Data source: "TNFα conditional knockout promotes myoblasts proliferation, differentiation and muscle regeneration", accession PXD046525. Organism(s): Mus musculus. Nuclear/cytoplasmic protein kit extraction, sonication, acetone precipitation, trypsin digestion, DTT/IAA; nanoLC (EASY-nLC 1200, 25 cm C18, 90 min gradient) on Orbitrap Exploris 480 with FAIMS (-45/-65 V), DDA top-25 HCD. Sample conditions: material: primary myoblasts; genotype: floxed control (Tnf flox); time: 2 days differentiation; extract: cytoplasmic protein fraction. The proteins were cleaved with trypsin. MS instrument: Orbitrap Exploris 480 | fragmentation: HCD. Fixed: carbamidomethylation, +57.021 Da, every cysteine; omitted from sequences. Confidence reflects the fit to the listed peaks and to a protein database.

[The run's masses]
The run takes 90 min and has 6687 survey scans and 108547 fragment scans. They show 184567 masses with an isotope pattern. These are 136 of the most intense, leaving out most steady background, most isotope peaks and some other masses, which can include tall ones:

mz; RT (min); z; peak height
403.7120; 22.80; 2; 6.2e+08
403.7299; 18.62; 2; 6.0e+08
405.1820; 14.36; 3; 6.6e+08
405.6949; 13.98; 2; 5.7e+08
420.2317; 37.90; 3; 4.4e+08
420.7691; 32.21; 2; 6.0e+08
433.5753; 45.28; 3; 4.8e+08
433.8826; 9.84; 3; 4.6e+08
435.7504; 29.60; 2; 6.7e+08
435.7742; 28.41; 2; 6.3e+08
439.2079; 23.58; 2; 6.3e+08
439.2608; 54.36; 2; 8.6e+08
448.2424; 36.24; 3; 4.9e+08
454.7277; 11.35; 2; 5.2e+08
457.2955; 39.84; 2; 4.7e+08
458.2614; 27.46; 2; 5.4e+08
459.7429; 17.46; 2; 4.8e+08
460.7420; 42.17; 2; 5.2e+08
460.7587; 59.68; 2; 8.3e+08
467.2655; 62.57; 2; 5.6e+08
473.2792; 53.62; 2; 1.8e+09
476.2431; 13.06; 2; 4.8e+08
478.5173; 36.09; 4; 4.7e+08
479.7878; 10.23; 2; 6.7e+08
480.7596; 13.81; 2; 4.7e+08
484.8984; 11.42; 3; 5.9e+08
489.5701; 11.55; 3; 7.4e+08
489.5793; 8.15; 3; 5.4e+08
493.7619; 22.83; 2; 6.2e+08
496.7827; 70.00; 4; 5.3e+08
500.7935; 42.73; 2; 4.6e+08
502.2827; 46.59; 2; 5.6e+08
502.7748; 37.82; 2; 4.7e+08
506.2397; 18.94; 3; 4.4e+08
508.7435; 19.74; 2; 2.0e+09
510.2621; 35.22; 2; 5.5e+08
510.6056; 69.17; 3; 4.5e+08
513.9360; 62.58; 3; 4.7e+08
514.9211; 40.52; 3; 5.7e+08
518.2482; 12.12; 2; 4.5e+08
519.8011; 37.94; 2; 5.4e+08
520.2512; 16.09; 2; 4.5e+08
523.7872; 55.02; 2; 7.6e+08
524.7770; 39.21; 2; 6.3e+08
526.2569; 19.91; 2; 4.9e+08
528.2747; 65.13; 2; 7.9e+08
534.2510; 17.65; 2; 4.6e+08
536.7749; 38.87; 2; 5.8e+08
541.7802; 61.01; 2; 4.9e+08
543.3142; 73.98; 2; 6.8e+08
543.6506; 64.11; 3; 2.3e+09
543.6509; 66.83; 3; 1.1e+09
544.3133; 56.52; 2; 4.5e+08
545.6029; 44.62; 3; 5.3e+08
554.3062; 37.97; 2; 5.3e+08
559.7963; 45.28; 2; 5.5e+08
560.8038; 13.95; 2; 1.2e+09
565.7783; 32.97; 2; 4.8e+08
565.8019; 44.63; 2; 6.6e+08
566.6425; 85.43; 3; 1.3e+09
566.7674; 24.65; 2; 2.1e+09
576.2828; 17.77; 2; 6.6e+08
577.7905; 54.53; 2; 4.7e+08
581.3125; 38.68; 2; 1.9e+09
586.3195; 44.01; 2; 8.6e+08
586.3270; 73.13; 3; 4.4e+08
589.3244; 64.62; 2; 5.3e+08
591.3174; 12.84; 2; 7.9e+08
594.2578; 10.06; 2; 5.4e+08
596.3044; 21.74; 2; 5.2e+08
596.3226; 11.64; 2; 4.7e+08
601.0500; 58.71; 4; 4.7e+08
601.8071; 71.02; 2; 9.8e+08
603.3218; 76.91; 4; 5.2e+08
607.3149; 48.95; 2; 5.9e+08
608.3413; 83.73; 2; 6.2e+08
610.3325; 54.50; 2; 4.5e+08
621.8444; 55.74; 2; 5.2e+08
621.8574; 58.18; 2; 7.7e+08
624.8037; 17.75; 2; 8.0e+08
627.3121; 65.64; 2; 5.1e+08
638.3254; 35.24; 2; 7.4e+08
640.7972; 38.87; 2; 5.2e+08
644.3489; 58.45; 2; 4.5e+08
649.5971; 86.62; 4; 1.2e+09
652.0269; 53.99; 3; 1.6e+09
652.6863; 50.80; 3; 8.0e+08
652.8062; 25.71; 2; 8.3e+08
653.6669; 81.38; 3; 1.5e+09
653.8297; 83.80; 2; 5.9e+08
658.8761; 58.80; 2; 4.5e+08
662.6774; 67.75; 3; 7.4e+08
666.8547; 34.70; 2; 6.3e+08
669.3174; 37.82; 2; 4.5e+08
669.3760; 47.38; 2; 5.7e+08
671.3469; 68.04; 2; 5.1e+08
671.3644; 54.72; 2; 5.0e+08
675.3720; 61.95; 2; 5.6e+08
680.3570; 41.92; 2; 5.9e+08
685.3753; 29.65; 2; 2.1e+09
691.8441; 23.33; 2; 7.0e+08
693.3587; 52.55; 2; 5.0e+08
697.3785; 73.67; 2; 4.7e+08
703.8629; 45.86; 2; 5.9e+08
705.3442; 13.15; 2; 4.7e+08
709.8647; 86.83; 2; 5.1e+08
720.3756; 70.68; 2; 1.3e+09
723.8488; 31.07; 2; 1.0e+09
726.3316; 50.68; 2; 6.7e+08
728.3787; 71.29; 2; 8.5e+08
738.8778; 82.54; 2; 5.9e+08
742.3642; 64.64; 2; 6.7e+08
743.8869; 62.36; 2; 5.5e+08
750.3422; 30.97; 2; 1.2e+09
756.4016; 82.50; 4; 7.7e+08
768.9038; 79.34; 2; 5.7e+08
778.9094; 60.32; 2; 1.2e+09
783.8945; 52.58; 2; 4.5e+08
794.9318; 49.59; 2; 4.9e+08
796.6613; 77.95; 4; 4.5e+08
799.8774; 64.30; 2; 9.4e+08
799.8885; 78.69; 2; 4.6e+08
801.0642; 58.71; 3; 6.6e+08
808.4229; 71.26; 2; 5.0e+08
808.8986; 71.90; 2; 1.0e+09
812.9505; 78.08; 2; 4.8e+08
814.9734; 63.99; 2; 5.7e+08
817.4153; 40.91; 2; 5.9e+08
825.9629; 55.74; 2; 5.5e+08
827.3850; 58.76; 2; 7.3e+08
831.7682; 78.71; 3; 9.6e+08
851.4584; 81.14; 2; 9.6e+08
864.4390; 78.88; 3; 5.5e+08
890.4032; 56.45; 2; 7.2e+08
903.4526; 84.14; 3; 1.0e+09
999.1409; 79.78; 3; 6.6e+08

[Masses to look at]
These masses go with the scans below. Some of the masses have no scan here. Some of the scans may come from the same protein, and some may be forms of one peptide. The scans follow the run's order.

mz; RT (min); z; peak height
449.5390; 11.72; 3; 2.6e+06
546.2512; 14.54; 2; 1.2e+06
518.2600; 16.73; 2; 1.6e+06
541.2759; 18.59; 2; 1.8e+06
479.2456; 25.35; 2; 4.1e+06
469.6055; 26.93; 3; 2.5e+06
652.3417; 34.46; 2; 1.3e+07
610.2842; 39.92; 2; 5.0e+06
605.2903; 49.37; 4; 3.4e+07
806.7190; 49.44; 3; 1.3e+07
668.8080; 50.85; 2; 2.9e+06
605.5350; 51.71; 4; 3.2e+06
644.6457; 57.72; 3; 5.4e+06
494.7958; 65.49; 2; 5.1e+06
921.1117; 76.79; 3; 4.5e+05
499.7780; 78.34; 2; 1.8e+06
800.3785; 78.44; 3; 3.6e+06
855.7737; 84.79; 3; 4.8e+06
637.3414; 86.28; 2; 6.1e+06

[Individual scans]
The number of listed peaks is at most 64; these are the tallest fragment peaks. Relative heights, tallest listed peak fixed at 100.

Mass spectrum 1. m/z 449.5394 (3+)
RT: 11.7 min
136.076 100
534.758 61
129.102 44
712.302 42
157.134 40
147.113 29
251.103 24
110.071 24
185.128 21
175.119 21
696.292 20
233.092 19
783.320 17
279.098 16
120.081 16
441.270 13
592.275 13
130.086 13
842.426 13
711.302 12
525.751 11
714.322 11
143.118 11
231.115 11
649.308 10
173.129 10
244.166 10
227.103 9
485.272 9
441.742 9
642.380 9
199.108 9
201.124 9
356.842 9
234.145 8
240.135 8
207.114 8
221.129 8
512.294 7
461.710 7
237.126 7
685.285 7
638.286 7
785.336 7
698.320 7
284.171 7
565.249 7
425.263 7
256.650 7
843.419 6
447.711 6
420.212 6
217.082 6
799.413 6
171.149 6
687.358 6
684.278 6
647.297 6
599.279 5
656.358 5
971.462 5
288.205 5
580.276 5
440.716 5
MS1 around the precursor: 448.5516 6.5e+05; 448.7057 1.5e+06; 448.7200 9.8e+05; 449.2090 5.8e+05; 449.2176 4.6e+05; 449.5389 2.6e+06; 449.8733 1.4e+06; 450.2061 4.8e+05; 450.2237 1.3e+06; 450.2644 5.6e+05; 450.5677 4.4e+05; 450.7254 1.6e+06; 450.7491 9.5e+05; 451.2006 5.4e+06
Candidates:
1) YDPEKDEWHK	confident, 99%
Source protein: Kelch-like protein 9 (Klhl9, Q6ZPT1)
Labelled peaks: y1 at 147.113, y2 at 284.171, y5 at 714.322, y6 at 842.426, y7 at 971.462, y8 2+ at 534.758, y8 3+ at 356.842, y9 2+ at 592.275, b2 at 279.098, y1-H2O at 129.102, y1-NH3 at 130.086, y8-H2O 2+ at 525.751, a2 at 251.103, immonium H at 110.071, immonium Y at 136.076

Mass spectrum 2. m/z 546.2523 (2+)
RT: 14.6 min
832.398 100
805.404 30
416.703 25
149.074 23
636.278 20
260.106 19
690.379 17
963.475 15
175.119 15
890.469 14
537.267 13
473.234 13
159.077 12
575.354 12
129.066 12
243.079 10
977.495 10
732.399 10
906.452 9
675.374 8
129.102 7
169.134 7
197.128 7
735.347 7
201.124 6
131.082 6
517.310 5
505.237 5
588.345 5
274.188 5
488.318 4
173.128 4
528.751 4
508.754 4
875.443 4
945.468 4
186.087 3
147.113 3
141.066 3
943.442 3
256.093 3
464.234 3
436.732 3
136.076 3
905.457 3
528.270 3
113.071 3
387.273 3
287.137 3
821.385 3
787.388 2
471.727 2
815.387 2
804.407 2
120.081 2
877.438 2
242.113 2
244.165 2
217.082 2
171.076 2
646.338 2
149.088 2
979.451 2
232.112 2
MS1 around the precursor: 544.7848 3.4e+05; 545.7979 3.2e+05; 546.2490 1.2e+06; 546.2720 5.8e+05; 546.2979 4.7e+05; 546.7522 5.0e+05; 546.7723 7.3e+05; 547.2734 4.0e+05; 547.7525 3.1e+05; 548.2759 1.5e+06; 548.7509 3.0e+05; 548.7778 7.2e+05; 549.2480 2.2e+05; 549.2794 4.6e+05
Candidates:
1) MQPVMQSDR	confident, 99%
Source protein: Kelch-like protein 9 (Klhl9, Q6ZPT1) (or a close relative)
Labelled peaks: y1 at 175.119, y4 at 505.237, y5 at 636.278, y6 at 735.347, y7 at 832.398, y7 2+ at 416.703, b2 at 260.106, y8-H2O 2+ at 471.727, b2-NH3 at 243.079, a2 at 232.112

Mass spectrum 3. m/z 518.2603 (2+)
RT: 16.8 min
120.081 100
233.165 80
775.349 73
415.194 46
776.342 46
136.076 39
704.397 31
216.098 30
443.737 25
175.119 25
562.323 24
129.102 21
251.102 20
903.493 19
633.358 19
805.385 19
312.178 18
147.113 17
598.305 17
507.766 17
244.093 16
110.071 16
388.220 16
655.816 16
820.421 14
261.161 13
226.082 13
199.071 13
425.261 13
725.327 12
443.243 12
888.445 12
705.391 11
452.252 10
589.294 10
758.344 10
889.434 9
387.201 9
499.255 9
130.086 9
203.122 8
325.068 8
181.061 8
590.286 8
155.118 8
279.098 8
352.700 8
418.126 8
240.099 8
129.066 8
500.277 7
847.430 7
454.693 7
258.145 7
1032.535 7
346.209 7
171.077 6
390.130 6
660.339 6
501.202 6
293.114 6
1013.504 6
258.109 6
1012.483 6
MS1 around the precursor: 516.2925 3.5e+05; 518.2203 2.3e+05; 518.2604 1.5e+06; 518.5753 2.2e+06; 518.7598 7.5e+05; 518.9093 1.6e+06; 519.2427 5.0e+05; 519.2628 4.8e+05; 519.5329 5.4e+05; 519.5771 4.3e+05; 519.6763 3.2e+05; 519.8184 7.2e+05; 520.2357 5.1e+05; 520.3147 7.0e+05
Candidates:
1) FLN(+0.98)AENAQK	fairly confident, 85%
2) FLNAEN(+0.98)AQK	doubtful, 5%
Same sequence; the site is what is uncertain.
Source protein: Ran-specific GTPase-activating protein (Ranbp1, P34022)
Labelled peaks (first sequence): y1 at 147.113, y3 at 346.209, y5 at 589.294, y6 at 660.339, y8 at 888.445, b2 at 261.161, y1-H2O at 129.102, y1-NH3 at 130.086, y2-NH3 at 258.145, a2 at 233.165, immonium F at 120.081

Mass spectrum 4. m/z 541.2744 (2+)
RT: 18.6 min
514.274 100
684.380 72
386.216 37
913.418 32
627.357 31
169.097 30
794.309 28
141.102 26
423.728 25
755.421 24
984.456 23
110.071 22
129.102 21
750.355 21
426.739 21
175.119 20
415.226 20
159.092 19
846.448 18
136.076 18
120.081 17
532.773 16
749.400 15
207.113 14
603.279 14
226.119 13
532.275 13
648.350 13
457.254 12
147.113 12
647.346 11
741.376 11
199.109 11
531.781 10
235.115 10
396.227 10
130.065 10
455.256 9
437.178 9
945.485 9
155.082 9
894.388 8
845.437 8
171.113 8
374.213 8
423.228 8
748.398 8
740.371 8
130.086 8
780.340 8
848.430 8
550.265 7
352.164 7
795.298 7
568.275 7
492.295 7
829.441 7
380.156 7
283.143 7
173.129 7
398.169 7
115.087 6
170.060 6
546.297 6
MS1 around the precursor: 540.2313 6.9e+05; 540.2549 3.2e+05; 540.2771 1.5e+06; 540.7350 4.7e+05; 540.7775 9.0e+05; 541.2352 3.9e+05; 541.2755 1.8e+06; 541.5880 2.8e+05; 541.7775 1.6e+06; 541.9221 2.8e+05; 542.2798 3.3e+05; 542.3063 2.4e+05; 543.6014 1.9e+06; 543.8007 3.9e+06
Candidates:
1) GDGPAGLGAPGGR	confident, 99%
Source protein: Sodium- and chloride-dependent creatine transporter 1 (Slc6a8, Q8VBW1)
Labelled peaks: y1 at 175.119, y4 at 386.216, y5 at 457.254, y6 at 514.274, y7 at 627.357, y8 at 684.380, y9 at 755.421, y10 2+ at 426.739, y11 2+ at 455.256, b5 at 398.169, b7 at 568.275, b5-H2O at 380.156, b6-H2O at 437.178, b7-H2O at 550.265, p-H2O 2+ at 532.275, GPA internal at 226.119, GPAG internal at 283.143, PAGLG internal at 396.227, p-H2O 2+ M+1 at 532.773

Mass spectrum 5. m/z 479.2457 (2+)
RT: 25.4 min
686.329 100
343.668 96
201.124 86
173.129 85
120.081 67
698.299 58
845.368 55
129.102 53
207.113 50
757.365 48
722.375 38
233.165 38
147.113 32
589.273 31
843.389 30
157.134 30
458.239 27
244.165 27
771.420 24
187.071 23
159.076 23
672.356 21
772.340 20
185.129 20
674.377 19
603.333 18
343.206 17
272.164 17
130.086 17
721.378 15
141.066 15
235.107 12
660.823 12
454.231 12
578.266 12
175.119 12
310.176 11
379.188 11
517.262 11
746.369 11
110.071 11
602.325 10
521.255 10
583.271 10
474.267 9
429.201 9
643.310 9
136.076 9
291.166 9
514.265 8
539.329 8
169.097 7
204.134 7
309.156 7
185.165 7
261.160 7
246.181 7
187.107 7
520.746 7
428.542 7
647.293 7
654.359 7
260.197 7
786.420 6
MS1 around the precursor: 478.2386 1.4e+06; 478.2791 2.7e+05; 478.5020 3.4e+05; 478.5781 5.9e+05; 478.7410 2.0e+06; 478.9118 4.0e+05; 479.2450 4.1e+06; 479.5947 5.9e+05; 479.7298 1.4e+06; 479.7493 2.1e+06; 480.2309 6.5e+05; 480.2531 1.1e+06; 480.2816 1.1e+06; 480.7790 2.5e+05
Candidates:
1) SLAPMDAPR	confident, 99%
Source protein: Kelch-like protein 9 (Klhl9, Q6ZPT1) (or a close relative)
Labelled peaks: y1 at 175.119, y3 at 343.206, y4 at 458.239, y5 at 589.273, y6 2+ at 343.668, y7 at 757.365, y7 2+ at 379.188, b2 at 201.124, b3 at 272.164, b7 at 686.329, a2 at 173.129, a3 at 244.165

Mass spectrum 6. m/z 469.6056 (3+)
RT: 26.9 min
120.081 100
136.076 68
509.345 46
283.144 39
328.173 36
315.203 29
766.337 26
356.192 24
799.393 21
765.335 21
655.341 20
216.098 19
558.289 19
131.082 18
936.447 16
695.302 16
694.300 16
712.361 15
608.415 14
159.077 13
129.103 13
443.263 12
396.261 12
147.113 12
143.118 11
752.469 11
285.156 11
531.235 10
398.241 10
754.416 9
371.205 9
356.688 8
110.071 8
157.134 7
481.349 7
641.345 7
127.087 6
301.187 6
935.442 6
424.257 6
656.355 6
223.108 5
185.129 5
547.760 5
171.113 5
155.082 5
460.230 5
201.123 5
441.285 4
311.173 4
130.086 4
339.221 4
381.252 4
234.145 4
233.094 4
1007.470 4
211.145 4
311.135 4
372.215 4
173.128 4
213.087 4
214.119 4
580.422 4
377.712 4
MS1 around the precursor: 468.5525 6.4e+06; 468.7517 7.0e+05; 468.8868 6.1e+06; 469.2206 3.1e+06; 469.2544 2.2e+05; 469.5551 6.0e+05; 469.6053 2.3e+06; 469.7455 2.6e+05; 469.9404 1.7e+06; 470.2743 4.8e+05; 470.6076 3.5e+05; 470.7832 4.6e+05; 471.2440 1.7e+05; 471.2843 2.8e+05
Candidates:
1) KGPLIVSGPDGAPAK	confident, 99%
Source protein: Sodium- and chloride-dependent creatine transporter 1 (Slc6a8, Q8VBW1)
Labelled peaks: y1 at 147.113, y3 at 315.203, y5 at 443.263, y6 at 558.289, y7 at 655.341, y7 2+ at 328.173, y8 at 712.361, y8 2+ at 356.688, y9 at 799.393, b4 at 396.261, b5 at 509.345, b6 at 608.415, b8 at 752.469, y1-H2O at 129.103, y1-NH3 at 130.086, y2-NH3 at 201.123, b7-H2O 2+ at 339.221, a5 at 481.349, a6 at 580.422, GPLI internal at 381.252
Probably mixed in: FYSAGLAYCHSK/3 at m/z 468.55, with y2 at 234.145, y3 at 371.205, y4 at 531.235, y5 at 694.300, y6 at 765.335, y8 at 935.442

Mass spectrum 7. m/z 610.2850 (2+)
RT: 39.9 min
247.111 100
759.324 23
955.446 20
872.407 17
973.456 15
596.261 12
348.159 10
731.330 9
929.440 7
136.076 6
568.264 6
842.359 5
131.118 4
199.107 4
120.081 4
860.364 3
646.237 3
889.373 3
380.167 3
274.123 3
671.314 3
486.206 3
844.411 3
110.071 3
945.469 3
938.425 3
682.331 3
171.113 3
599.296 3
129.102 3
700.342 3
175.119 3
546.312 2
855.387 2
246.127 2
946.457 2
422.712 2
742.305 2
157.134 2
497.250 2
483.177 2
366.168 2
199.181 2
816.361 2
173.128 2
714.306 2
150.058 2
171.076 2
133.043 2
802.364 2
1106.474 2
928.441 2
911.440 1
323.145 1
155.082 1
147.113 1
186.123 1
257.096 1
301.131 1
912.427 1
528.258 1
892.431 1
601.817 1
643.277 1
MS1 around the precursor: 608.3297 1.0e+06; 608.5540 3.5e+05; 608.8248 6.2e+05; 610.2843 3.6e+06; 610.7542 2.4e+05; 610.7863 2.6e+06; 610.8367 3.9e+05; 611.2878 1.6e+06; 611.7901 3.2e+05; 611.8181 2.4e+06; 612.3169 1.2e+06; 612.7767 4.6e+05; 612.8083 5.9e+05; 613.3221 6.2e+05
Candidates:
1) ICANHYITPM	confident, 99%
Source protein: Ran-specific GTPase-activating protein (Ranbp1, P34022)
Labelled peaks: y1 at 150.058, y2 at 247.111, y3 at 348.159, y9 at 1106.474, b2 at 274.123, b5 at 596.261, b6 at 759.324, b6 2+ at 380.167, b7 at 872.407, b8 at 973.456, y8-H2O at 928.441, b6-NH3 at 742.305, b7-NH3 at 855.387, b8-H2O at 955.446, a2 at 246.127, a5 at 568.264, a6 at 731.330, a7 at 844.411, TP-CO internal at 171.113, TP internal at 199.107, HY internal at 301.131, ANH internal at 323.145, CANH internal at 483.177, NHYI internal at 528.258, immonium H at 110.071, immonium C(cam) at 133.043, immonium Y at 136.076

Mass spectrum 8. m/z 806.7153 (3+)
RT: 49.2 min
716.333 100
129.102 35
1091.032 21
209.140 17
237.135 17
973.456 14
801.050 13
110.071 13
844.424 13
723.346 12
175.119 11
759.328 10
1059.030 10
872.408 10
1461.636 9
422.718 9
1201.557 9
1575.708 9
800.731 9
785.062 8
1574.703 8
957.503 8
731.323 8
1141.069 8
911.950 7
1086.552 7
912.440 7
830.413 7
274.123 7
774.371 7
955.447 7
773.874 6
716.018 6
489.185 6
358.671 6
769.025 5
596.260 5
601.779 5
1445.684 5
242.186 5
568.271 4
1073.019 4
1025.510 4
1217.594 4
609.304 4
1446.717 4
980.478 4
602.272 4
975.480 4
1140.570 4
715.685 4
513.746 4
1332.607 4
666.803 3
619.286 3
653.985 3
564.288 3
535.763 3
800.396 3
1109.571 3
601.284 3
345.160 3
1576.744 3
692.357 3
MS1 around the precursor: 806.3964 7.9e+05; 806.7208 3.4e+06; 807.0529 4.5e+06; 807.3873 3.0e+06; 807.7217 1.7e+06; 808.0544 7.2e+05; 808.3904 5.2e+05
Against scan 7, this peptide measures about 1198.57 Da heavier. Shared peaks include scan 7's b2, b5, b6, b7 and b8. Moved by the same mass: scan 7's y2 to 1445.684 (y13 here).
Candidates:
1) ICANHYITPMMELKPNAGSDR	confident, 99%
Source protein: Ran-specific GTPase-activating protein (Ranbp1, P34022)
Labelled peaks: y1 at 175.119, y6 at 619.286, y7 at 716.333, y7 2+ at 358.671, y8 at 844.424, y8 2+ at 422.718, y9 at 957.503, y10 at 1086.552, y11 at 1217.594, y11 2+ at 609.304, y13 at 1445.684, y13 2+ at 723.346, y14 2+ at 773.874, y15 2+ at 830.413, y16 2+ at 911.950, y17 2+ at 980.478, y19 2+ at 1073.019, y19 3+ at 715.685, y20 3+ at 769.025, b2 at 274.123, b3 at 345.160, b5 at 596.260, b6 at 759.328, b7 at 872.408, b8 at 973.456, b9 2+ at 535.763, b10 at 1201.557, b10 2+ at 601.284, b11 at 1332.607, b11 2+ at 666.803, b12 at 1461.636, b12 2+ at 731.323, b13 at 1574.703, b8-H2O at 955.447, a5 at 568.271, p-NH3 3+ at 801.050, LK internal at 242.186, PMME internal at 489.185, PMMEL internal at 602.272, immonium H at 110.071, y19 3+ M+1 at 716.018, y14 2+ M+1 at 774.371, b13 M+1 at 1575.708

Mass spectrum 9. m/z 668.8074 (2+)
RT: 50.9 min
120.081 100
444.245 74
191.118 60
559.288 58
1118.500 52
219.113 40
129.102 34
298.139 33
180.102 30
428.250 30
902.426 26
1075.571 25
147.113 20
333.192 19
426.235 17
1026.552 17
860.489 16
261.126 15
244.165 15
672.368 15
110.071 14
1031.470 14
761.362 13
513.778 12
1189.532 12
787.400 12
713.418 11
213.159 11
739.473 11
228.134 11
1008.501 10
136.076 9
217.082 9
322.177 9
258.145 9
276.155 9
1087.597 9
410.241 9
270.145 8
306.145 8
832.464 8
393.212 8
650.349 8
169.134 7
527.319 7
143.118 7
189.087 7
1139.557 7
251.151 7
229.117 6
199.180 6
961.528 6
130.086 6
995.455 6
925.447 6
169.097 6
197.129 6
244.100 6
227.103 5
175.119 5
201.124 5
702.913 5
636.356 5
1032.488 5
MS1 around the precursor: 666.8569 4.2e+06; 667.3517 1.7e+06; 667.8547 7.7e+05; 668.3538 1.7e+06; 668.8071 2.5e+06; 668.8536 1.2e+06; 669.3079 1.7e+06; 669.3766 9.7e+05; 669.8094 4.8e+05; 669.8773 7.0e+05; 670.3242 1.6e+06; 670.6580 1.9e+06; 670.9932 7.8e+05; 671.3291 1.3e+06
Candidates:
1) FASEN(+0.98)DLPEWK	confident, 99%
Source protein: Ran-specific GTPase-activating protein (Ranbp1, P34022)
Labelled peaks: y1 at 147.113, y2 at 333.192, y4 at 559.288, y5 at 672.368, y6 at 787.400, y7 at 902.426, y8 at 1031.470, y9 at 1118.500, y10 at 1189.532, b2 at 219.113, b3 at 306.145, y1-H2O at 129.102, y1-NH3 at 130.086, a2 at 191.118, SE-CO internal at 189.087, DL-CO internal at 201.124, SE internal at 217.082, PE internal at 227.103, DL internal at 229.117, immonium F at 120.081

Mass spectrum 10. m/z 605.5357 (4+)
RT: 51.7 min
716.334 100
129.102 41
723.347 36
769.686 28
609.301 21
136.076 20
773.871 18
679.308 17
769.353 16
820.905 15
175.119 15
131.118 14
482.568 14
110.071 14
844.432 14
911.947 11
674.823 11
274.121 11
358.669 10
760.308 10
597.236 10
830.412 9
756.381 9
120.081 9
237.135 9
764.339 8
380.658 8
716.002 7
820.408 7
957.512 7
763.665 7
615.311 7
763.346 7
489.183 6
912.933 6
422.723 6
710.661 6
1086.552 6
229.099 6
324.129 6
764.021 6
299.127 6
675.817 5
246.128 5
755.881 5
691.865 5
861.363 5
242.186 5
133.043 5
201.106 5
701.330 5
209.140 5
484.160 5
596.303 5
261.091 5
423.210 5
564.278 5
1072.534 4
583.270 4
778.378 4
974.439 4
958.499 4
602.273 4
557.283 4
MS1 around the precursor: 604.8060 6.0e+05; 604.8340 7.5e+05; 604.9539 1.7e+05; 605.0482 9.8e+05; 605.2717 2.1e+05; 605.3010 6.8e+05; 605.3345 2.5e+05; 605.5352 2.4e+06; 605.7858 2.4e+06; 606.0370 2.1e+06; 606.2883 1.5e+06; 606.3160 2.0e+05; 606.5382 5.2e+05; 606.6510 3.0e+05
Against scan 8, the neutral mass is about 0.99 Da heavier. Recurring here: scan 8's y8 2+, y9, y10, y11 2+, y13 2+, y14 2+, y15 2+ and y16 2+. Moved by the same mass, divided by the ion's charge: scan 8's b6 to 760.308, b8 to 974.439, y19 3+ to 716.002, y20 3+ to 769.353.
Candidates:
1) ICAN(+0.98)HYITPMMELKPNAGSDR	fairly confident, 95%
Source protein: Ran-specific GTPase-activating protein (Ranbp1, P34022)
Labelled peaks: y1 at 175.119, y7 at 716.334, y7 2+ at 358.669, y8 at 844.432, y8 2+ at 422.723, y9 at 957.512, y10 at 1086.552, y11 2+ at 609.301, y12 2+ at 674.823, y13 2+ at 723.347, y13 3+ at 482.568, y14 2+ at 773.871, y15 2+ at 830.412, y16 2+ at 911.947, y19 3+ at 716.002, y20 3+ at 769.353, b2 at 274.121, b5 2+ at 299.127, b6 at 760.308, b6 2+ at 380.658, b8 at 974.439, b19 3+ at 710.661, a2 at 246.128, PM-CO internal at 201.106, PM internal at 229.099, LK internal at 242.186, ME internal at 261.091, AN(+0.98)H internal at 324.129, CAN(+0.98)H internal at 484.160, PMME internal at 489.183, immonium H at 110.071, immonium C(cam) at 133.043, immonium Y at 136.076, y20 3+ M+1 at 769.686

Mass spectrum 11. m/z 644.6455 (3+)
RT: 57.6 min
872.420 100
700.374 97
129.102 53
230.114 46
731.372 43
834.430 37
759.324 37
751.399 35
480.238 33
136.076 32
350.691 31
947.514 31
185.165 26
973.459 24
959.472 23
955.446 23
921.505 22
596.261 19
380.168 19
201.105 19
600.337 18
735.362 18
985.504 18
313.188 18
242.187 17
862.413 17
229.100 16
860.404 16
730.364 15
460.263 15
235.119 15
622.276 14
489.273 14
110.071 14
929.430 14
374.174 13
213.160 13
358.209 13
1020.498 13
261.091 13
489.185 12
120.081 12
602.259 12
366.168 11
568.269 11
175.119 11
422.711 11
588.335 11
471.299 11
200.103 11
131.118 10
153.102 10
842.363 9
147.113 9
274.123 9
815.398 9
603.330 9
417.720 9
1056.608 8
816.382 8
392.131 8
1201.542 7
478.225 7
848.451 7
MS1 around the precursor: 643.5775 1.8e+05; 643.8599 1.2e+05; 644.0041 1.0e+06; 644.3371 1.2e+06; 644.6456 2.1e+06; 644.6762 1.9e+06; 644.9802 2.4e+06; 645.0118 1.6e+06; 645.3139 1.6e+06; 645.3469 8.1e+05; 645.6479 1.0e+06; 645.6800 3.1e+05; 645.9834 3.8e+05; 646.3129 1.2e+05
Against scan 8, this peptide measures about 486.21 Da lighter. The peaks in common include that scan's b2, b5, b6, b7, b8 and b10. Moved by the same mass: that scan's y8 to 358.209 (y3 here), y9 to 471.299 (y4 here), y10 to 600.337 (y5 here), y11 to 731.372 (y6 here), y13 to 959.472 (y8 here).
Candidates:
1) ICANHYITPMMELKPN	confident, 99%
Source protein: Ran-specific GTPase-activating protein (Ranbp1, P34022)
Labelled peaks: y2 at 230.114, y3 at 358.209, y4 at 471.299, y5 at 600.337, y6 at 731.372, y7 at 862.413, y8 at 959.472, y8 2+ at 480.238, b2 at 274.123, b5 at 596.261, b6 at 759.324, b6 2+ at 380.168, b7 at 872.420, b8 at 973.459, b10 at 1201.542, y7-H2O 2+ at 422.711, b8-H2O at 955.446, b8-H2O 2+ at 478.225, a5 at 568.269, MEL internal at 374.174, MME internal at 392.131, PMME internal at 489.185, PMMELK internal at 730.364, immonium H at 110.071, immonium Y at 136.076

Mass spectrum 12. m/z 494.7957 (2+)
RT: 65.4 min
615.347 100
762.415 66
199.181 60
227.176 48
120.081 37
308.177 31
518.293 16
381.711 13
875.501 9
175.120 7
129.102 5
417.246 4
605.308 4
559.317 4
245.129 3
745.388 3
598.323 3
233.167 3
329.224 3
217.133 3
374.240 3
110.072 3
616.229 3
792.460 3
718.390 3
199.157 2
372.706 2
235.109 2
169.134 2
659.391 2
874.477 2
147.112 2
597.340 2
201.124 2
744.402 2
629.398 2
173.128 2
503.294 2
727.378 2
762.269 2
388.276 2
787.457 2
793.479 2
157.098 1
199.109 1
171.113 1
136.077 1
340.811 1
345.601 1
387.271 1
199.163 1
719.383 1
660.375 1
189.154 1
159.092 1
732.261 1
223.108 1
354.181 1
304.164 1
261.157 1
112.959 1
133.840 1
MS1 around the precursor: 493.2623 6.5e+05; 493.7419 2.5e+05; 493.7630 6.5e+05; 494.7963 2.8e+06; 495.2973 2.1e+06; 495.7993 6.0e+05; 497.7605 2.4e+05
Candidates:
1) LLFPTIER	confident, 99%
Source protein: Lipid droplet-associated hydrolase (Ldah, A0AAR0Q0P9)
Labelled peaks: y1 at 175.120, y2 at 304.164, y3 at 417.246, y4 at 518.293, y5 at 615.347, y5 2+ at 308.177, y6 at 762.415, y6 2+ at 381.711, y7 at 875.501, b2 at 227.176, b3 at 374.240, y5-H2O at 597.340, y5-NH3 at 598.323, y6-H2O at 744.402, y6-NH3 at 745.388, y6-H2O 2+ at 372.706, a2 at 199.181, PT-CO internal at 171.113, PT internal at 199.109, FP-CO internal at 217.133, FP internal at 245.129, immonium F at 120.081

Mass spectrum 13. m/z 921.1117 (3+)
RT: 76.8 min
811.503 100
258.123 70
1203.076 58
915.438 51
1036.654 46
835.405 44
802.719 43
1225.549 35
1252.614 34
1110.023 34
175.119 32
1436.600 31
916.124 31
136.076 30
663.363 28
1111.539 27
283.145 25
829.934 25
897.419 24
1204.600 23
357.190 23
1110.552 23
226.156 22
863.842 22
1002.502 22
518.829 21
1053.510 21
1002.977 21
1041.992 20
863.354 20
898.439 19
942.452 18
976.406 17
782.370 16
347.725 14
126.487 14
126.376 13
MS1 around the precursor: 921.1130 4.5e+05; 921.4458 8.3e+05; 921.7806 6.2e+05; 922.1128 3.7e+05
Candidates:
1) AWVWNTHADFADECPKPELLAIR with a sodium ion in place of a proton (+21.982 Da); the site is not settled	tentative, 40%
Source protein: Ran-specific GTPase-activating protein (Ranbp1, P34022), if the peptide is right
Labelled peaks: y1 at 175.119, y7 at 811.503, y9 at 1036.654, y9 2+ at 518.829, y11 2+ at 663.363, y14 2+ at 829.934, y15 2+ at 898.439, y17 2+ at 1002.502, y19 2+ at 1110.023, y20 2+ at 1203.076, y21 2+ at 1252.614, y21 3+ at 835.405, b2 at 258.123, b3 at 357.190, b12 at 1436.600, b14 2+ at 863.354, p-NH3 3+ at 915.438, PK internal at 226.156

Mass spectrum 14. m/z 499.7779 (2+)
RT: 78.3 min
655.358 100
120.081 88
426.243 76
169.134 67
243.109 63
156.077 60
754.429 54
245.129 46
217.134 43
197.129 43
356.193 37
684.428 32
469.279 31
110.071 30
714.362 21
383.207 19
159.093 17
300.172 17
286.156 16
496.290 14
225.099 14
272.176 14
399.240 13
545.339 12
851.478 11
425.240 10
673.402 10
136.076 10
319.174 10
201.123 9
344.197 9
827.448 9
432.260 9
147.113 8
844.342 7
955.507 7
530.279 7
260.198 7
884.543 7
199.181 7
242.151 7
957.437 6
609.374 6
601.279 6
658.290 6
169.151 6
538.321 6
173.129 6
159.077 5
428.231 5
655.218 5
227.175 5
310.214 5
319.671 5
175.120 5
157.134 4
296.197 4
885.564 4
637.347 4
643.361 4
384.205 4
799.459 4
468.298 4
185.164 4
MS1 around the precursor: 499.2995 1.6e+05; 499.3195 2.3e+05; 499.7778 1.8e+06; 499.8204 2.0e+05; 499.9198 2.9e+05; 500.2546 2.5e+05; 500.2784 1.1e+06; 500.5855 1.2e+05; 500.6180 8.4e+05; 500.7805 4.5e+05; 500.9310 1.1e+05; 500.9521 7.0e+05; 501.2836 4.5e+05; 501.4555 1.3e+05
Candidates:
1) FPVWIISH	confident, 99%
Source protein: Lipid droplet-associated hydrolase (Ldah, A0AAR0Q0P9)
Labelled peaks: y1 at 156.077, y2 at 243.109, y3 at 356.193, y4 at 469.279, y5 at 655.358, y6 at 754.429, y7 at 851.478, y7 2+ at 426.243, b2 at 245.129, b3 at 344.197, b4 at 530.279, b5 at 643.361, y2-H2O at 225.099, y5-H2O at 637.347, y5-H2O 2+ at 319.174, a2 at 217.134, PV-CO internal at 169.134, IS-CO internal at 173.129, PV internal at 197.129, II-CO internal at 199.181, IS internal at 201.123, II internal at 227.175, WI-CO internal at 272.176, VW internal at 286.156, WI internal at 300.172, PVW internal at 383.207, VWI internal at 399.240, PVWI internal at 496.290, PVWII internal at 609.374, immonium H at 110.071, immonium F at 120.081, immonium W at 159.093

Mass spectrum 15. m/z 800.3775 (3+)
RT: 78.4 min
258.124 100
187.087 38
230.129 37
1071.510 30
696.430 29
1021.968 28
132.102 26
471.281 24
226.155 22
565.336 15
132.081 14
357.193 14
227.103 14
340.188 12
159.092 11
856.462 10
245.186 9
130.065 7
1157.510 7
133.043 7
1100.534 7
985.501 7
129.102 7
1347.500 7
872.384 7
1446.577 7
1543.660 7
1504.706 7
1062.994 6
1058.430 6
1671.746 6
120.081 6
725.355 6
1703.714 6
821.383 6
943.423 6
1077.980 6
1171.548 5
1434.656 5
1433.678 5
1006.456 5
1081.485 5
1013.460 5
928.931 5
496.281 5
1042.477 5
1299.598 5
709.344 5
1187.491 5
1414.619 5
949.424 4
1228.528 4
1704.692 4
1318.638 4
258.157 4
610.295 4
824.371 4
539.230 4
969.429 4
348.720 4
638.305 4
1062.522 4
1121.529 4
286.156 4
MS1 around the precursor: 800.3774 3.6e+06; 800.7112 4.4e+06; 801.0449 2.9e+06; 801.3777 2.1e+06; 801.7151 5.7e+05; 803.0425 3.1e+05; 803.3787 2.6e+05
Candidates:
1) AWVWNTHADFADECPKPELL	confident, 99%
Source protein: Ran-specific GTPase-activating protein (Ranbp1, P34022)
Labelled peaks: y1 at 132.102, y2 at 245.186, y4 at 471.281, y6 at 696.430, y6 2+ at 348.720, y7 at 856.462, y8 at 985.501, y9 at 1100.534, y11 at 1318.638, y12 at 1433.678, y13 at 1504.706, y14 2+ at 821.383, y16 2+ at 928.931, y17 2+ at 1021.968, y18 2+ at 1071.510, b2 at 258.124, b3 at 357.193, b9 at 1081.485, b11 at 1299.598, b12 at 1414.619, b13 at 1543.660, b14 at 1703.714, b17 2+ at 1013.460, b18 2+ at 1077.980, y18-NH3 2+ at 1062.994, b8-NH3 at 949.424, a2 at 230.129, PK internal at 226.155, PE internal at 227.103, WV internal at 286.156, PEL internal at 340.188, PKPEL internal at 565.336, immonium F at 120.081, immonium C(cam) at 133.043, immonium W at 159.092

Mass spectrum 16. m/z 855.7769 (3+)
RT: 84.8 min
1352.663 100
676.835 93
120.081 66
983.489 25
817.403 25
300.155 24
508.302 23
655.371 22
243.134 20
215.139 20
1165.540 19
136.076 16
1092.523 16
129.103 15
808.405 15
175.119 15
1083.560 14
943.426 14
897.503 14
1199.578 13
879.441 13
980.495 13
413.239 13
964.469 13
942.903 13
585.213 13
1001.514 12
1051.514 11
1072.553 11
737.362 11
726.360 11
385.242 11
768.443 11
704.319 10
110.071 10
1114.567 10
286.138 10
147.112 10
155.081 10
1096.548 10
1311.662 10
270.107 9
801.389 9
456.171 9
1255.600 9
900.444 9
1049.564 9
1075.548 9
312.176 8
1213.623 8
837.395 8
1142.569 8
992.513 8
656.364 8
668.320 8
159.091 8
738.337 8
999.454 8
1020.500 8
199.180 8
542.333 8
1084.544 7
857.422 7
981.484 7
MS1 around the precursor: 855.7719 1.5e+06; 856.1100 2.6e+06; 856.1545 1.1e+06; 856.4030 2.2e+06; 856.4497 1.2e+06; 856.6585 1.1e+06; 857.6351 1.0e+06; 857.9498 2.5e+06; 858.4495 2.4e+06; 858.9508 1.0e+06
Candidates:
1) IEGLLCDVTLVPGDGEEIFPVHR	confident, 99%
Source protein: Kelch-like protein 9 (Klhl9, Q6ZPT1)
Labelled peaks: y1 at 175.119, y2 at 312.176, y4 at 508.302, y5 at 655.371, y6 at 768.443, y7 at 897.503, y9 at 1083.560, y11 at 1255.600, y12 at 1352.663, y12 2+ at 676.835, y13 2+ at 726.360, y18 2+ at 1020.500, b2 at 243.134, b3 at 300.155, b4 at 413.239, b7 at 801.389, b8 at 900.444, b9 at 1001.514, b10 at 1114.567, y12-NH3 2+ at 668.320, b9-H2O at 983.489, a2 at 215.139, a4 at 385.242, PG internal at 155.081, PGD internal at 270.107, PGDGE internal at 456.171, PGDGEE internal at 585.213, immonium H at 110.071, immonium F at 120.081

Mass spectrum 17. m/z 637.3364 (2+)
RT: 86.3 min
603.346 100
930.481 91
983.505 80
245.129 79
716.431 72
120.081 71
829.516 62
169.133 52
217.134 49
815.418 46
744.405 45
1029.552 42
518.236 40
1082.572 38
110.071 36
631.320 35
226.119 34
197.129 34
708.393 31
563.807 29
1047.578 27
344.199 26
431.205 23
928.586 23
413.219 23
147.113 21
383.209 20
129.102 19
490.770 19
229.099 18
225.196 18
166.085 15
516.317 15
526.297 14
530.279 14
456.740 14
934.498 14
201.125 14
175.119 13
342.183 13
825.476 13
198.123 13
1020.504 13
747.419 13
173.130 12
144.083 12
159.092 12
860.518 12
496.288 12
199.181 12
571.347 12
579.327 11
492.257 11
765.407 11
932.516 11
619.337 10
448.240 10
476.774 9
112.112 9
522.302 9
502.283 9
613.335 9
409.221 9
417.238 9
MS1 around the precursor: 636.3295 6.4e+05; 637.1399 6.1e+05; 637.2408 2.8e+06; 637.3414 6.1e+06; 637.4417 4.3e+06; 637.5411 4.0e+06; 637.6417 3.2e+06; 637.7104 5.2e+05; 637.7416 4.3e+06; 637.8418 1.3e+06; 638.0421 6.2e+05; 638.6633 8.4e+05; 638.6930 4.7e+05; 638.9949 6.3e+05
Against scan 14, this peptide measures about 275.12 Da heavier. The peaks in common include scan 14's b2, b3 and b4. Moved by the same mass: scan 14's y1 to 431.205 (y4 here), y2 to 518.236 (y5 here), y3 to 631.320 (y6 here), y4 to 744.405 (y7 here), y5 to 930.481 (y8 here).
Candidates:
1) FPVWIISHAGF	fairly confident, 90%
Source protein: Lipid droplet-associated hydrolase (Ldah, A0AAR0Q0P9)
Labelled peaks: y1 at 166.085, y4 at 431.205, y5 at 518.236, y6 at 631.320, y7 at 744.405, y8 at 930.481, y9 at 1029.552, y10 2+ at 563.807, b2 at 245.129, b3 at 344.199, b4 at 530.279, b8 2+ at 490.770, y8-H2O 2+ at 456.740, a2 at 217.134, a4 at 502.283, PVW internal at 383.209, ISHA internal at 409.221, immonium H at 110.071, immonium F at 120.081, immonium W at 159.092

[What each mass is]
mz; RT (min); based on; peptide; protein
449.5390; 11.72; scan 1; YDPEKDEWHK; Klhl9
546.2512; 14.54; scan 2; MQPVMQSDR; Klhl9 (or a close relative)
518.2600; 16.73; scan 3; FLN(+0.98)AENAQK (site uncertain); Ranbp1
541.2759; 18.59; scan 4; GDGPAGLGAPGGR; Slc6a8
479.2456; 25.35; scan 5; SLAPMDAPR; Klhl9 (or a close relative)
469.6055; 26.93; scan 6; KGPLIVSGPDGAPAK; Slc6a8
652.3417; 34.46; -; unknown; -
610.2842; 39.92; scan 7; ICANHYITPM; Ranbp1
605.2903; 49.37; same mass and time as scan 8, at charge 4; ICANHYITPMMELKPNAGSDR; Ranbp1
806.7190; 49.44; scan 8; ICANHYITPMMELKPNAGSDR; Ranbp1
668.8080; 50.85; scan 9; FASEN(+0.98)DLPEWK; Ranbp1
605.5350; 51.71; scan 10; ICAN(+0.98)HYITPMMELKPNAGSDR; Ranbp1
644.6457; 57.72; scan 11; ICANHYITPMMELKPN; Ranbp1
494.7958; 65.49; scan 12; LLFPTIER; Ldah
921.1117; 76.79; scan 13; AWVWNTHADFADECPKPELLAIR with a sodium ion in place of a proton (+21.982 Da); the site is not settled (only a guess); Ranbp1, if the peptide is right
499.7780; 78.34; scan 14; FPVWIISH; Ldah
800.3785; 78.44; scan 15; AWVWNTHADFADECPKPELL; Ranbp1
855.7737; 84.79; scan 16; IEGLLCDVTLVPGDGEEIFPVHR; Klhl9
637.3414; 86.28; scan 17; FPVWIISHAGF; Ldah

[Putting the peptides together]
- Scans 1, 2, 5 and 16: 4 peptides of Kelch-like protein 9 (Klhl9, Q6ZPT1). These scans cover residues 45-67, 282-290, 329-337 and 567-576 of its 617 residues. 2 of the peptides could also come from a close relative.
- Scans 3, 7, 8, 9, 10, 11 and 15: 6 peptides of Ran-specific GTPase-activating protein (Ranbp1, P34022). These scans cover residues 58-68, 98-138 and 142-150 of its 203 residues. Scan 13 may belong here too.
- Scans 4 and 6: 2 peptides of Sodium- and chloride-dependent creatine transporter 1 (Slc6a8, Q8VBW1). These scans cover residues 19-46 of its 635 residues.
- Scans 12, 14 and 17: 3 peptides of Lipid droplet-associated hydrolase (Ldah, A0AAR0Q0P9). These scans cover residues 75-85 and 163-170 of its 326 residues.